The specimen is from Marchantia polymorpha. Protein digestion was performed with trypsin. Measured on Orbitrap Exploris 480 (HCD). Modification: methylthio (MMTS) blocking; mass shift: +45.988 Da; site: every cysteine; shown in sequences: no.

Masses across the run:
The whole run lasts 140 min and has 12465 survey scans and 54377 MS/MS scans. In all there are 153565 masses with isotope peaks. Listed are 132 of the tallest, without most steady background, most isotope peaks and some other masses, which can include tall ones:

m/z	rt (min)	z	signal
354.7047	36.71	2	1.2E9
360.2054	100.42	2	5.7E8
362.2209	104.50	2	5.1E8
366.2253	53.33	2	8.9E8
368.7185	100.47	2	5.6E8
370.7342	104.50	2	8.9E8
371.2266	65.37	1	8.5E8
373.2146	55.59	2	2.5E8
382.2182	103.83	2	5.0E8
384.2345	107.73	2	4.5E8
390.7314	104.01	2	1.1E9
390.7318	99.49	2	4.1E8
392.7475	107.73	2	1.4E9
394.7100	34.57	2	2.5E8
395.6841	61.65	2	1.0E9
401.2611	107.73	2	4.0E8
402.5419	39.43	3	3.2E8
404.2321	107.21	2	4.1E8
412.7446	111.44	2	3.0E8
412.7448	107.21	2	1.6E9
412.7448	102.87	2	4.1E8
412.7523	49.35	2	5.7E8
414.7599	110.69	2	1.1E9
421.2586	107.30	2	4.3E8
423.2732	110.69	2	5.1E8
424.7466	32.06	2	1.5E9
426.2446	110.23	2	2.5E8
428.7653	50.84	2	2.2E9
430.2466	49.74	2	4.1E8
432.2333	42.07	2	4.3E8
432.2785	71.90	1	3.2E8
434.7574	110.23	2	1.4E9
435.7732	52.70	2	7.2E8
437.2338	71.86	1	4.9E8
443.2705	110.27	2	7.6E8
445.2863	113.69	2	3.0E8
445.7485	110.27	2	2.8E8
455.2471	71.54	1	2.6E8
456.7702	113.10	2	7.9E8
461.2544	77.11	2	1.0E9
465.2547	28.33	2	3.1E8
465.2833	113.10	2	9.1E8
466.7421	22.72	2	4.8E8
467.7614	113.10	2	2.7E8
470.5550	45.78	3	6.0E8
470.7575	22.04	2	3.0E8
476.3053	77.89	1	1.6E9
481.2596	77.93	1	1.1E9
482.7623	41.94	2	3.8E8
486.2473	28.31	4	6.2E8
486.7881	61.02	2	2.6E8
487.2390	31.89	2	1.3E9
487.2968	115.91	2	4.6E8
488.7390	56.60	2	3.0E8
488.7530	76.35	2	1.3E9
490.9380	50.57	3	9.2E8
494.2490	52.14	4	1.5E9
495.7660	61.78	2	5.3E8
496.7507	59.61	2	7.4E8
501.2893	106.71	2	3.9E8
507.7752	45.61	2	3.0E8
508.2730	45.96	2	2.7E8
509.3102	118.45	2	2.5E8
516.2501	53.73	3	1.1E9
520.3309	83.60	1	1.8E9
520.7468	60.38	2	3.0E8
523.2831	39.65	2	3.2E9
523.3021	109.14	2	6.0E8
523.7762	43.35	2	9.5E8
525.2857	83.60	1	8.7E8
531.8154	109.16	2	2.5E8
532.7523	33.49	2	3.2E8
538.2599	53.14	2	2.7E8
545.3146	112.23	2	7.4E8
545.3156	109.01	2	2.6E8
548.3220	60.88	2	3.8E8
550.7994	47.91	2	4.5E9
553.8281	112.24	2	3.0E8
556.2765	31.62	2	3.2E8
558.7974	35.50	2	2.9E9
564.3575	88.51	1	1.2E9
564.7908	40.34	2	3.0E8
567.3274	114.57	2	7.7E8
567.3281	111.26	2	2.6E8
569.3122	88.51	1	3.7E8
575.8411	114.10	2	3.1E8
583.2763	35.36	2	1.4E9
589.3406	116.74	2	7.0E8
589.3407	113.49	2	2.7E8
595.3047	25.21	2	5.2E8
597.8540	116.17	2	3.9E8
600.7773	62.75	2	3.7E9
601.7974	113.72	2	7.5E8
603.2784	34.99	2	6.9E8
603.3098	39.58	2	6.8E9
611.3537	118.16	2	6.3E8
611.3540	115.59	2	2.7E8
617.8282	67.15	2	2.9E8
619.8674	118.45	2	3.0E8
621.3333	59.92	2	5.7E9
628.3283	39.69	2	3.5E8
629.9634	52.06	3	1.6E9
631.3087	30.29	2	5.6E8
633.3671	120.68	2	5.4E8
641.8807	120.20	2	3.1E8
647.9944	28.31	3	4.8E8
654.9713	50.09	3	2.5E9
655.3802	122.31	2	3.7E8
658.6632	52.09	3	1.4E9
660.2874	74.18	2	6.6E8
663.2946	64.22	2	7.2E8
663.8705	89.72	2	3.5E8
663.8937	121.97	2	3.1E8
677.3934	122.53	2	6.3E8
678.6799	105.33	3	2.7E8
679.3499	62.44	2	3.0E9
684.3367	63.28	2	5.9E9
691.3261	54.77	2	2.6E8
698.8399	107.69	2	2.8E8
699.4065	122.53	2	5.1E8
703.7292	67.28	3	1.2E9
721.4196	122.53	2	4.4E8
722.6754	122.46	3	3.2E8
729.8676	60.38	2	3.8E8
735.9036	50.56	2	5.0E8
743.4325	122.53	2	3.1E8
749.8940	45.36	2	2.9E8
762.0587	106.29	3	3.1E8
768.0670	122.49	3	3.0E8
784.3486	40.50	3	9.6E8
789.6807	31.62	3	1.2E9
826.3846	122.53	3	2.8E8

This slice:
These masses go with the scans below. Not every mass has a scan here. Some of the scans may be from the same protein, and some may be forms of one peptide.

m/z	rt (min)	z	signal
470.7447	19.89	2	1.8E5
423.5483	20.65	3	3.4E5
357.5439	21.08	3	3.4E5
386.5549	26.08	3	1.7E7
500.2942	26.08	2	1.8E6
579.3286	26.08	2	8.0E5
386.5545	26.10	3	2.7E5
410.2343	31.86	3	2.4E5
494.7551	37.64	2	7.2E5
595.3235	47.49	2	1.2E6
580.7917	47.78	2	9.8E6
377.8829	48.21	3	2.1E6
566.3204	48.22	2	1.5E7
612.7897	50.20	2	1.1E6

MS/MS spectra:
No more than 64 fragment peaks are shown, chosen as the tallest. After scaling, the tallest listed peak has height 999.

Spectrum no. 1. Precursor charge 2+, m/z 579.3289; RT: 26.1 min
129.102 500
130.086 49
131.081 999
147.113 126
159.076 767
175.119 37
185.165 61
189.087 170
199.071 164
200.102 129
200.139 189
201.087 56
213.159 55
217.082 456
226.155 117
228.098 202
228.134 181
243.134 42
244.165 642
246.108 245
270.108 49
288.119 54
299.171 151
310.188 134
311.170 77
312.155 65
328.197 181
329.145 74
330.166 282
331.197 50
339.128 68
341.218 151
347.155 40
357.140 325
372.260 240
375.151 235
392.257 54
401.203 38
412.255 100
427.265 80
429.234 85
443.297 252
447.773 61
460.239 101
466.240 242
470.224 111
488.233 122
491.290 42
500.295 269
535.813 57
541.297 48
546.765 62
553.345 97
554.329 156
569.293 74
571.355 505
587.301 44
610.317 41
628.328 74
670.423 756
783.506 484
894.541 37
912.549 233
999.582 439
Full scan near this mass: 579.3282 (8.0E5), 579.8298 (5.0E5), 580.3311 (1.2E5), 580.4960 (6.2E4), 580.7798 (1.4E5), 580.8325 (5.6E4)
What each peak is: 147.113 is y1+ +K; 244.165 is y2+ +P; 372.260 is y3+ +K; 443.297 is y4+ +A; 571.355 is y5+ +Q; 670.423 is y6+ +V; 783.506 is y7+ +L; 392.257 is y7++; 912.549 is y8+ +E; 999.582 is y9+ +S; 500.295 is y9++; 535.813 is y10++ +A; 159.076 is b2+ +SA; 246.108 is b3+ +S; 375.151 is b4+ +E; 488.233 is b5+ +L; 587.301 is b6+ +V; 129.102 is y1-H2O+; 130.086 is y1-NH3+; 226.155 is y2-H2O+; 554.329 is y5-NH3+; 894.541 is y8-H2O+; 447.773 is y8-H2O++; 491.290 is y9-H2O++; 228.098 is b3-H2O+; 357.140 is b4-H2O+; 470.224 is b5-H2O+; 569.293 is b6-H2O+; 131.081 is a2+; 347.155 is a4+; 460.239 is a5+; 185.165 is internal LV-CO; 189.087 is internal SE-CO; 199.071 is internal SE-H2O; 200.102 is internal QA; 200.139 is internal AK; 213.159 is internal LV; 217.082 is internal SE; 228.134 is internal VQ; 243.134 is internal EL; 270.108 is internal ASE-H2O; 288.119 is internal ASE; 299.171 is internal VQA; 312.155 is internal SEL-H2O; 328.197 is internal QAK; 330.166 is internal SEL; 341.218 is internal LVQ; 401.203 is internal ASEL; 412.255 is internal LVQA; 427.265 is internal VQAK; 429.234 is internal SELV
Peptide matches: {"SASELVQAKPK": 0.99}
Protein: Pyruvate dehydrogenase E1 component subunit alpha (AXG93_1052s1020, A0A176VU04)

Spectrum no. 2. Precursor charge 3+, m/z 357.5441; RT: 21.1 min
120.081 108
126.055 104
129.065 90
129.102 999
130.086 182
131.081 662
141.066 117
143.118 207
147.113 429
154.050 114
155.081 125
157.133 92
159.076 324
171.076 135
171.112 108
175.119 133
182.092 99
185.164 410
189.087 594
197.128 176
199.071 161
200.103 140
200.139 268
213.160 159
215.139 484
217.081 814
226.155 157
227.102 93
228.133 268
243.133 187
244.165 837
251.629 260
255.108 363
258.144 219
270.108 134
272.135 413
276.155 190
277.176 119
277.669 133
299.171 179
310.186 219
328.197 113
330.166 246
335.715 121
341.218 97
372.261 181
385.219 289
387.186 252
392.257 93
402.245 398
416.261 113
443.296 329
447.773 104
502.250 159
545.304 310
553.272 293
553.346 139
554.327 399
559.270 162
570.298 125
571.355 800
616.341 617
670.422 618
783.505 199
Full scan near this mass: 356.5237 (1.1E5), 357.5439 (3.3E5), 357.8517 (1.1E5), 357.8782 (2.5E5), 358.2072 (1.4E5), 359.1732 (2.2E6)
Against scan 1, this peptide measures about 87.03 Da lighter. Shared peaks include scan 1's y1+, y2+, y3+, y4+, y5+, y6+, y7+ and y7++. Moved by the same mass: that scan's b3+ to 159.076 (b2+ here).
What each peak is: 147.113 is y1+ +K; 244.165 is y2+ +P; 372.261 is y3+ +K; 443.296 is y4+ +A; 571.355 is y5+ +Q; 670.422 is y6+ +V; 335.715 is y6++; 783.505 is y7+ +L; 392.257 is y7++; 159.076 is b2+ +AS; 129.102 is y1-H2O+; 130.086 is y1-NH3+; 226.155 is y2-H2O+; 554.327 is y5-NH3+; 277.669 is y5-NH3++; 447.773 is y8-H2O++; 141.066 is b2-H2O+; 270.108 is b3-H2O+; 131.081 is a2+; 299.171 is internal VQA; 328.197 is internal QAK; 330.166 is internal SEL; 341.218 is internal LVQ
Peptide matches: {"ASELVQAKPK": 0.99}
Protein: Pyruvate dehydrogenase E1 component subunit alpha (AXG93_1052s1020, A0A176VU04)

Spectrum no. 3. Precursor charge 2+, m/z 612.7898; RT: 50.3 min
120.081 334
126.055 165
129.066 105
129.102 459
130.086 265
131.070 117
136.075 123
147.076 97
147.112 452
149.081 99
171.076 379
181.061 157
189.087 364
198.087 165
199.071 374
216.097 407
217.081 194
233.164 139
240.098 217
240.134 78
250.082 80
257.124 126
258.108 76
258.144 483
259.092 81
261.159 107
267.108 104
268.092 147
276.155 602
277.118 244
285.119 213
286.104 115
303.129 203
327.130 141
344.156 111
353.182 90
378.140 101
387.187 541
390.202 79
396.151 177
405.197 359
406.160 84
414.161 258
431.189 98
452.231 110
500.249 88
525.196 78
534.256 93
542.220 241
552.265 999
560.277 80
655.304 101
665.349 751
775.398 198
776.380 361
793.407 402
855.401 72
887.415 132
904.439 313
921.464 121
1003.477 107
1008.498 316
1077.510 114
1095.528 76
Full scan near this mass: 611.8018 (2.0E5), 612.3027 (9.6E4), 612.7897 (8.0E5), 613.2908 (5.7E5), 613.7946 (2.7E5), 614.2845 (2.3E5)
What each peak is: 147.112 is y1+ +K; 276.155 is y2+ +E; 405.197 is y3+ +E; 552.265 is y4+ +F; 665.349 is y5+ +L; 793.407 is y6+ +Q; 921.464 is y7+ +Q; 1008.498 is y8+ +S; 1095.528 is y9+ +S; 217.081 is b2+ +ES; 129.102 is y1-H2O+; 130.086 is y1-NH3+; 258.144 is y2-H2O+; 387.187 is y3-H2O+; 534.256 is y4-H2O+; 775.398 is y6-H2O+; 776.380 is y6-NH3+; 904.439 is y7-NH3+; 452.231 is y7-H2O++; 1077.510 is y9-H2O+; 199.071 is b2-H2O+; 286.104 is b3-H2O+; 414.161 is b4-H2O+; 542.220 is b5-H2O+; 655.304 is b6-H2O+; 189.087 is a2+; 198.087 is internal SQ-H2O; 216.097 is internal SQ; 233.164 is internal LF-CO; 257.124 is internal QQ; 259.092 is internal EE; 261.159 is internal LF; 277.118 is internal FE; 285.119 is internal SSQ-H2O; 303.129 is internal SSQ; 344.156 is internal SQQ; 390.202 is internal LFE; 406.160 is internal FEE; 431.189 is internal SSQQ; 120.081 is F immonium
Peptide matches: {"ESSQQLFEEK": 0.99}
Protein: Protein kinase domain-containing protein (AXG93_4193s1150, A0A176W5I3)

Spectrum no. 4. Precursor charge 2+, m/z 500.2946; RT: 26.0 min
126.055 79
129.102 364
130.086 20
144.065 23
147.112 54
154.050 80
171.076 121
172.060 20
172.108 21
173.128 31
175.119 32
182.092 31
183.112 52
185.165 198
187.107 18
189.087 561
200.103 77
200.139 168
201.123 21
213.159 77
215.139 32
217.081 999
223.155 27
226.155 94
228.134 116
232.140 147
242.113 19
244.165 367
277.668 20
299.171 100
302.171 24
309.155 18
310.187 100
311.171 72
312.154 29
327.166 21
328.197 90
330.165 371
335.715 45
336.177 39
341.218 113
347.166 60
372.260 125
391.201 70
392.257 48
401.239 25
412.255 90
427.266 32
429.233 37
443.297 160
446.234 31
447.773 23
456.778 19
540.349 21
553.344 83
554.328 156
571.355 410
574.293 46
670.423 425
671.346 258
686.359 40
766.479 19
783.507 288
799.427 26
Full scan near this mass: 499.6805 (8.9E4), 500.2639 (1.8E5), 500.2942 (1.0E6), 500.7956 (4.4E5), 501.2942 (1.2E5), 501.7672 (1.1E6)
Against scan 2, the neutral mass is about 71.04 Da lighter. Recurring here: that scan's y2+, y3+, y4+, y5+, y6+, y6++, y7+ and y7++.
What each peak is: 147.112 is y1+ +K; 244.165 is y2+ +P; 372.260 is y3+ +K; 443.297 is y4+ +A; 571.355 is y5+ +Q; 670.423 is y6+ +V; 335.715 is y6++; 783.507 is y7+ +L; 392.257 is y7++; 456.778 is y8++ +E; 217.081 is b2+ +SE; 330.165 is b3+ +L; 429.233 is b4+ +V; 129.102 is y1-H2O+; 130.086 is y1-NH3+; 226.155 is y2-H2O+; 554.328 is y5-NH3+; 277.668 is y5-NH3++; 766.479 is y7-NH3+; 447.773 is y8-H2O++; 312.154 is b3-H2O+; 189.087 is a2+; 302.171 is a3+; 401.239 is a4+; 172.108 is internal QA-CO; 185.165 is internal LV-CO; 200.103 is internal QA; 200.139 is internal AK; 213.159 is internal LV; 228.134 is internal VQ; 299.171 is internal VQA; 328.197 is internal QAK; 341.218 is internal LVQ; 412.255 is internal LVQA; 427.266 is internal VQAK
Peptide matches: {"SELVQAKPK": 0.99}
Protein: Pyruvate dehydrogenase E1 component subunit alpha (AXG93_1052s1020, A0A176VU04)

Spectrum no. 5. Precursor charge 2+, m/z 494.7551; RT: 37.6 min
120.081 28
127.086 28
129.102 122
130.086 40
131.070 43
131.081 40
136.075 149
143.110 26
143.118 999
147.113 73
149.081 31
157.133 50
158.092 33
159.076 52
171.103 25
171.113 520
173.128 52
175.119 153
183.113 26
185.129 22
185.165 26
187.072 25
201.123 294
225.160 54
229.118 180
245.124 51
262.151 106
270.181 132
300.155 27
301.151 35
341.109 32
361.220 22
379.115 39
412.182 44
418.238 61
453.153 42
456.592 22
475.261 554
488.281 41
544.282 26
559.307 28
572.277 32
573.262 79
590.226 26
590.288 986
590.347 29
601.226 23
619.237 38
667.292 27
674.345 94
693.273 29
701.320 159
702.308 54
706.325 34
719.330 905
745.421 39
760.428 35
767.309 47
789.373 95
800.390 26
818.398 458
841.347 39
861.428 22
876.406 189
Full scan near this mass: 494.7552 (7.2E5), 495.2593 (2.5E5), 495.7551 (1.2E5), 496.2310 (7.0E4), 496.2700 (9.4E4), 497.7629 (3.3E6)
What each peak is: 175.119 is y1+ +R; 262.151 is y2+ +S; 361.220 is y3+ +V; 418.238 is y4+ +G; 475.261 is y5+ +G; 590.288 is y6+ +N[Deamidated]; 719.330 is y7+ +E; 818.398 is y8+ +V; 171.113 is b2+ +GI; 270.181 is b3+ +V; 158.092 is y1-NH3+; 245.124 is y2-NH3+; 572.277 is y6-H2O+; 573.262 is y6-NH3+; 701.320 is y7-H2O+; 702.308 is y7-NH3+; 800.390 is y8-H2O+; 143.118 is a2+; 201.123 is internal VE-CO; 229.118 is internal VE; 301.151 is internal GGVS
Peptide matches: {"GIVEN[Deamidated]GGVSR": 0.99}
Protein: Protein kinase domain-containing protein (AXG93_4193s1150, A0A176W5I3)

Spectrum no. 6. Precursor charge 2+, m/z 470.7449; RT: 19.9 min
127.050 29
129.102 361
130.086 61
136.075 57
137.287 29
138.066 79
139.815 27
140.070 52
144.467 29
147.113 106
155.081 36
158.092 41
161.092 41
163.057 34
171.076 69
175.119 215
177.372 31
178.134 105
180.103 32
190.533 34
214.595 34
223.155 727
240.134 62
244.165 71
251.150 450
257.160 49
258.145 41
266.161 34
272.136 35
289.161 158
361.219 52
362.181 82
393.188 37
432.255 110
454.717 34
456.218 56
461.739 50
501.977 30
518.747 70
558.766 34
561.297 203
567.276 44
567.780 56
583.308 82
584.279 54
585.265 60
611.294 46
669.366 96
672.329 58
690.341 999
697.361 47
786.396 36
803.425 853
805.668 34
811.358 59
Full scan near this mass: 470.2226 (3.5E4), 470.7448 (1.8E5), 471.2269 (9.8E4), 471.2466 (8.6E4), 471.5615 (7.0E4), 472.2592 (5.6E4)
What each peak is: 175.119 is y1+ +R; 361.219 is y3+ +SV; 432.255 is y4+ +A; 561.297 is y5+ +E; 690.341 is y6+ +E; 803.425 is y7+ +L; 251.150 is b2+ +HL; 158.092 is y1-NH3+; 257.160 is y2-NH3+; 672.329 is y6-H2O+; 786.396 is y7-NH3+; 362.181 is b3-H2O+; 223.155 is a2+; 461.739 is p-H2O++; 240.134 is internal ASV-H2O; 258.145 is internal ASV
Peptide matches: {"HLEEASVR": 0.99}
Protein: Protein kinase domain-containing protein (AXG93_4193s1150, A0A176W5I3)

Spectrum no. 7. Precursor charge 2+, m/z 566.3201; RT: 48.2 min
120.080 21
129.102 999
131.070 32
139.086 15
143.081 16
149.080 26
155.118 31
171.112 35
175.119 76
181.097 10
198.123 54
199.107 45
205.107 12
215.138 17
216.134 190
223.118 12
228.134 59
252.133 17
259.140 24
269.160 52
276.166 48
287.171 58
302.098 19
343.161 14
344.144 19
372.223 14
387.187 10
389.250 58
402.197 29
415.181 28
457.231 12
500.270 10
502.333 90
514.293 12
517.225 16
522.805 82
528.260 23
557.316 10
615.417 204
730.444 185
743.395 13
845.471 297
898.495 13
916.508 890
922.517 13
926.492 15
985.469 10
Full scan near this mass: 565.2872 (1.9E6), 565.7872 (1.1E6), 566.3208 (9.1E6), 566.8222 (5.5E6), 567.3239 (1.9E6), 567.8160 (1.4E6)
What each peak is: 175.119 is y1+ +R; 276.166 is y2+ +T; 389.250 is y3+ +I; 502.333 is y4+ +L; 615.417 is y5+ +L; 730.444 is y6+ +D; 845.471 is y7+ +D; 916.508 is y8+ +A; 522.805 is y9++ +K; 216.134 is b2+ +SK; 287.171 is b3+ +A; 402.197 is b4+ +D; 517.225 is b5+ +D; 743.395 is b7+ +LL; 259.140 is y2-NH3+; 372.223 is y3-NH3+; 898.495 is y8-H2O+; 514.293 is y9-NH3++; 198.123 is b2-H2O+; 199.107 is b2-NH3+; 269.160 is b3-H2O+; 557.316 is p-H2O++; 215.138 is internal IT; 302.098 is internal ADD; 344.144 is internal DDL; 415.181 is internal ADDL; 457.231 is internal DDLL
Peptide matches: {"SKADDLLITR": 0.99}
Protein: Pyruvate dehydrogenase E1 component subunit alpha (AXG93_1052s1020, A0A176VU04)

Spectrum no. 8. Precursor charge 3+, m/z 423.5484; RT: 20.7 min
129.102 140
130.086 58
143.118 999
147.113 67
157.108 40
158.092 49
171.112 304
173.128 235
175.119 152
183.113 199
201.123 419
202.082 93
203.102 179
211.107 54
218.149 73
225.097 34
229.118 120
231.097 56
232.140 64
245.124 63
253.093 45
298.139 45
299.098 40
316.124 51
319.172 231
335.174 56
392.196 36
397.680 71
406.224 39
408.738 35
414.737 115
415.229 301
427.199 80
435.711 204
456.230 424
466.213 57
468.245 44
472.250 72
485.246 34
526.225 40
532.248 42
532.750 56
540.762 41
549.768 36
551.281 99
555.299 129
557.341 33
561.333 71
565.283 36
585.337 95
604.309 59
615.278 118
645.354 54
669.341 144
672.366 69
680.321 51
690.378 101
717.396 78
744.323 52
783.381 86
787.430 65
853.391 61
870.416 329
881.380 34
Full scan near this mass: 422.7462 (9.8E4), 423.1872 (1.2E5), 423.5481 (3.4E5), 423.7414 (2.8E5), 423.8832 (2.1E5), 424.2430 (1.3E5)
What each peak is: 175.119 is y1+ +R; 232.140 is y2+ +G; 319.172 is y3+ +S; 456.230 is y4+ +H; 555.299 is y5+ +V; 669.341 is y6+ +N; 335.174 is y6++; 783.381 is y7+ +N; 392.196 is y7++; 870.416 is y8+ +S; 435.711 is y8++; 485.246 is y9++ +V; 549.768 is y10++ +E; 171.112 is b2+ +AV; 157.108 is y1-H2O+; 158.092 is y1-NH3+; 853.391 is y8-NH3+; 427.199 is y8-NH3++; 540.762 is y10-H2O++; 468.245 is b5-H2O+; 143.118 is a2+; 201.123 is internal VE-CO; 202.082 is internal SN; 211.107 is internal VE-H2O; 225.097 is internal HS; 229.118 is internal VE; 316.124 is internal SNN
Peptide matches: {"AVEVSNNVHSGR": 0.99}
Protein: Protein kinase domain-containing protein (AXG93_4193s1150, A0A176W5I3)
Likely co-fragmented peptide: RESVLSR, charge 2, m/z 423.74; its peaks: 472.250 is b4+; 561.333 is y5+; 585.337 is b5+; 672.366 is b6+; 690.378 is y6+

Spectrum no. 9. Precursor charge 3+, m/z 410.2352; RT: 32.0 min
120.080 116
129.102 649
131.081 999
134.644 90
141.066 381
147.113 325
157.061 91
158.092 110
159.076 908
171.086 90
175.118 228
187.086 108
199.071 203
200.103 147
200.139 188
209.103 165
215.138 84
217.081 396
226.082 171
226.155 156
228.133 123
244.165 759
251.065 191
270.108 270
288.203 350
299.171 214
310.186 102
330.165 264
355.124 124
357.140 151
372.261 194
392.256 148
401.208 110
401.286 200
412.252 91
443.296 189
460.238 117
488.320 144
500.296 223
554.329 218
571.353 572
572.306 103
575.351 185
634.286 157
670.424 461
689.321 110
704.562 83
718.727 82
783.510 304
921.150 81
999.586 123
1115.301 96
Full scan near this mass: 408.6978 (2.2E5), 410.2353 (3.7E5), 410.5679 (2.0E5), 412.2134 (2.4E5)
Relative to scan 1, this peptide measures about 71.04 Da heavier. Recurring here: that scan's y3+, y4+, y5+, y6+, y7+, y7++, y9+ and y9++.
What each peak is: 147.113 is y1+ +K; 244.165 is y2+ +P; 372.261 is y3+ +K; 443.296 is y4+ +A; 571.353 is y5+ +Q; 670.424 is y6+ +V; 783.510 is y7+ +L; 392.256 is y7++; 999.586 is y9+ +SE; 500.296 is y9++; 159.076 is b2+ +AS; 129.102 is y1-H2O+; 226.155 is y2-H2O+; 554.329 is y5-NH3+; 141.066 is b2-H2O+; 131.081 is a2+; 199.071 is internal SE-H2O; 200.103 is internal QA; 200.139 is internal AK; 217.081 is internal SE; 228.133 is internal VQ; 299.171 is internal VQA; 330.165 is internal SEL; 412.252 is internal LVQA
Peptide matches: {"ASASELVQAKPK": 0.99}
Protein: Pyruvate dehydrogenase E1 component subunit alpha (AXG93_1052s1020, A0A176VU04)

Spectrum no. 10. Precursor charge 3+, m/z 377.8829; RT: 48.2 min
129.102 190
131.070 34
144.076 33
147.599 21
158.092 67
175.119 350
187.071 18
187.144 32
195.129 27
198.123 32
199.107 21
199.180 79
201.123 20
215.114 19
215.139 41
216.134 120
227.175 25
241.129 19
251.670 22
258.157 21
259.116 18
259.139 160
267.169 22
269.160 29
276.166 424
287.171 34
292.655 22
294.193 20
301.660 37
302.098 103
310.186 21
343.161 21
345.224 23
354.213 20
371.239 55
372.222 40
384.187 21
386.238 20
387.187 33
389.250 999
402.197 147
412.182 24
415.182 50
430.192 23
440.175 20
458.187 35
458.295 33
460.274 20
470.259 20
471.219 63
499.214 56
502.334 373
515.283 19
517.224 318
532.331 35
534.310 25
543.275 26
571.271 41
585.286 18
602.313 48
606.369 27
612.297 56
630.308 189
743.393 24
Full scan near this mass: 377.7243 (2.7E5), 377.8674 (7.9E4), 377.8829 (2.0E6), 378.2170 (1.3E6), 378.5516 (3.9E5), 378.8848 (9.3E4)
Same neutral mass as scan 7, in a different charge state and at about the same time. Shared peaks include that scan's b3+, b4+, b5+, b7+, y1+, y2+, y3+ and y4+.
What each peak is: 175.119 is y1+ +R; 276.166 is y2+ +T; 389.250 is y3+ +I; 195.129 is y3++; 502.334 is y4+ +L; 251.670 is y4++; 216.134 is b2+ +SK; 287.171 is b3+ +A; 402.197 is b4+ +D; 517.224 is b5+ +D; 259.116 is b5++; 630.308 is b6+ +L; 743.393 is b7+ +L; 158.092 is y1-NH3+; 258.157 is y2-H2O+; 259.139 is y2-NH3+; 371.239 is y3-H2O+; 372.222 is y3-NH3+; 198.123 is b2-H2O+; 199.107 is b2-NH3+; 269.160 is b3-H2O+; 384.187 is b4-H2O+; 499.214 is b5-H2O+; 612.297 is b6-H2O+; 470.259 is b9-H2O++; 602.313 is a6+; 187.071 is internal AD; 187.144 is internal IT-CO; 199.180 is internal LL-CO; 215.139 is internal IT; 227.175 is internal LL; 302.098 is internal ADD; 415.182 is internal ADDL; 430.192 is internal KADD
Peptide matches: {"SKADDLLITR": 0.99}
Protein: Pyruvate dehydrogenase E1 component subunit alpha (AXG93_1052s1020, A0A176VU04)

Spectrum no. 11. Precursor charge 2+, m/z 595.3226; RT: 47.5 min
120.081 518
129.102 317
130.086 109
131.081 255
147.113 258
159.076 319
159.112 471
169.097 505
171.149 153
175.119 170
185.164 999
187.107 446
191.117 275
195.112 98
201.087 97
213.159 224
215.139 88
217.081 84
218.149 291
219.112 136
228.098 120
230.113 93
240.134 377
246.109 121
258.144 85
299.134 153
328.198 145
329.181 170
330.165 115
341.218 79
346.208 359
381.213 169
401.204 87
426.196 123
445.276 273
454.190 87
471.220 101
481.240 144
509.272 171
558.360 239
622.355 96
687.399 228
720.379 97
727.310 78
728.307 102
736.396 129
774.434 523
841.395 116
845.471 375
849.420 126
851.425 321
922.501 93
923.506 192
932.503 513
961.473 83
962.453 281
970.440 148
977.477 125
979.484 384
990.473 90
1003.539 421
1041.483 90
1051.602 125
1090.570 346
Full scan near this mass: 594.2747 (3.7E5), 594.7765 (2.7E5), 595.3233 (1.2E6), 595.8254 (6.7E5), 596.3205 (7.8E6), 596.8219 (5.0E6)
What each peak is: 147.113 is y1+ +K; 218.149 is y2+ +A; 346.208 is y3+ +Q; 445.276 is y4+ +V; 558.360 is y5+ +L; 687.399 is y6+ +E; 774.434 is y7+ +S; 845.471 is y8+ +A; 932.503 is y9+ +S; 1003.539 is y10+ +A; 1090.570 is y11+ +S; 187.107 is b2+ +VS; 258.144 is b3+ +A; 129.102 is y1-H2O+; 130.086 is y1-NH3+; 328.198 is y3-H2O+; 329.181 is y3-NH3+; 169.097 is b2-H2O+; 240.134 is b3-H2O+; 159.112 is a2+; 131.081 is internal SA-CO; 159.076 is internal SA; 185.164 is internal LV-CO; 213.159 is internal LV; 217.081 is internal SE; 228.098 is internal SAS-H2O; 230.113 is internal ASA; 246.109 is internal SAS; 330.165 is internal SEL; 341.218 is internal LVQ; 401.204 is internal ASEL
Peptide matches: {"VSASASELVQAK": 0.99}
Protein: Pyruvate dehydrogenase E1 component subunit alpha (AXG93_1052s1020, A0A176VU04)

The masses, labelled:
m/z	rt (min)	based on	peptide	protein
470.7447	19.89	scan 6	HLEEASVR	Protein kinase domain-containing protein (A0A176W5I3)
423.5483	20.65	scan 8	AVEVSNNVHSGR	Protein kinase domain-containing protein (A0A176W5I3)
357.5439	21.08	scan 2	ASELVQAKPK	Pyruvate dehydrogenase E1 component subunit alpha (A0A176VU04)
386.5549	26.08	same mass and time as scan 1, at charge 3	SASELVQAKPK	Pyruvate dehydrogenase E1 component subunit alpha (A0A176VU04)
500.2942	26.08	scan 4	SELVQAKPK	Pyruvate dehydrogenase E1 component subunit alpha (A0A176VU04)
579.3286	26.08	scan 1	SASELVQAKPK	Pyruvate dehydrogenase E1 component subunit alpha (A0A176VU04)
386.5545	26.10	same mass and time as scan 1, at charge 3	SASELVQAKPK	Pyruvate dehydrogenase E1 component subunit alpha (A0A176VU04)
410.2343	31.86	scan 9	ASASELVQAKPK	Pyruvate dehydrogenase E1 component subunit alpha (A0A176VU04)
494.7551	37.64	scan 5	GIVEN[Deamidated]GGVSR	Protein kinase domain-containing protein (A0A176W5I3)
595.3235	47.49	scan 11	VSASASELVQAK	Pyruvate dehydrogenase E1 component subunit alpha (A0A176VU04)
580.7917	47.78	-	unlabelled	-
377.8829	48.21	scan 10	SKADDLLITR	Pyruvate dehydrogenase E1 component subunit alpha (A0A176VU04)
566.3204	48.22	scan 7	SKADDLLITR	Pyruvate dehydrogenase E1 component subunit alpha (A0A176VU04)
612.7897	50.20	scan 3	ESSQQLFEEK	Protein kinase domain-containing protein (A0A176W5I3)

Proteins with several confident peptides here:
- Scans 1, 2, 4, 7, 9, 10 and 11: 6 peptides of Pyruvate dehydrogenase E1 component subunit alpha (AXG93_1052s1020, A0A176VU04). These scans cover residues 64-87 of its 435 residues.
- Scans 3, 5, 6 and 8: 4 peptides of Protein kinase domain-containing protein (AXG93_4193s1150, A0A176W5I3). These scans cover residues 106-115, 190-197, 370-379 and 436-447 of its 1463 residues.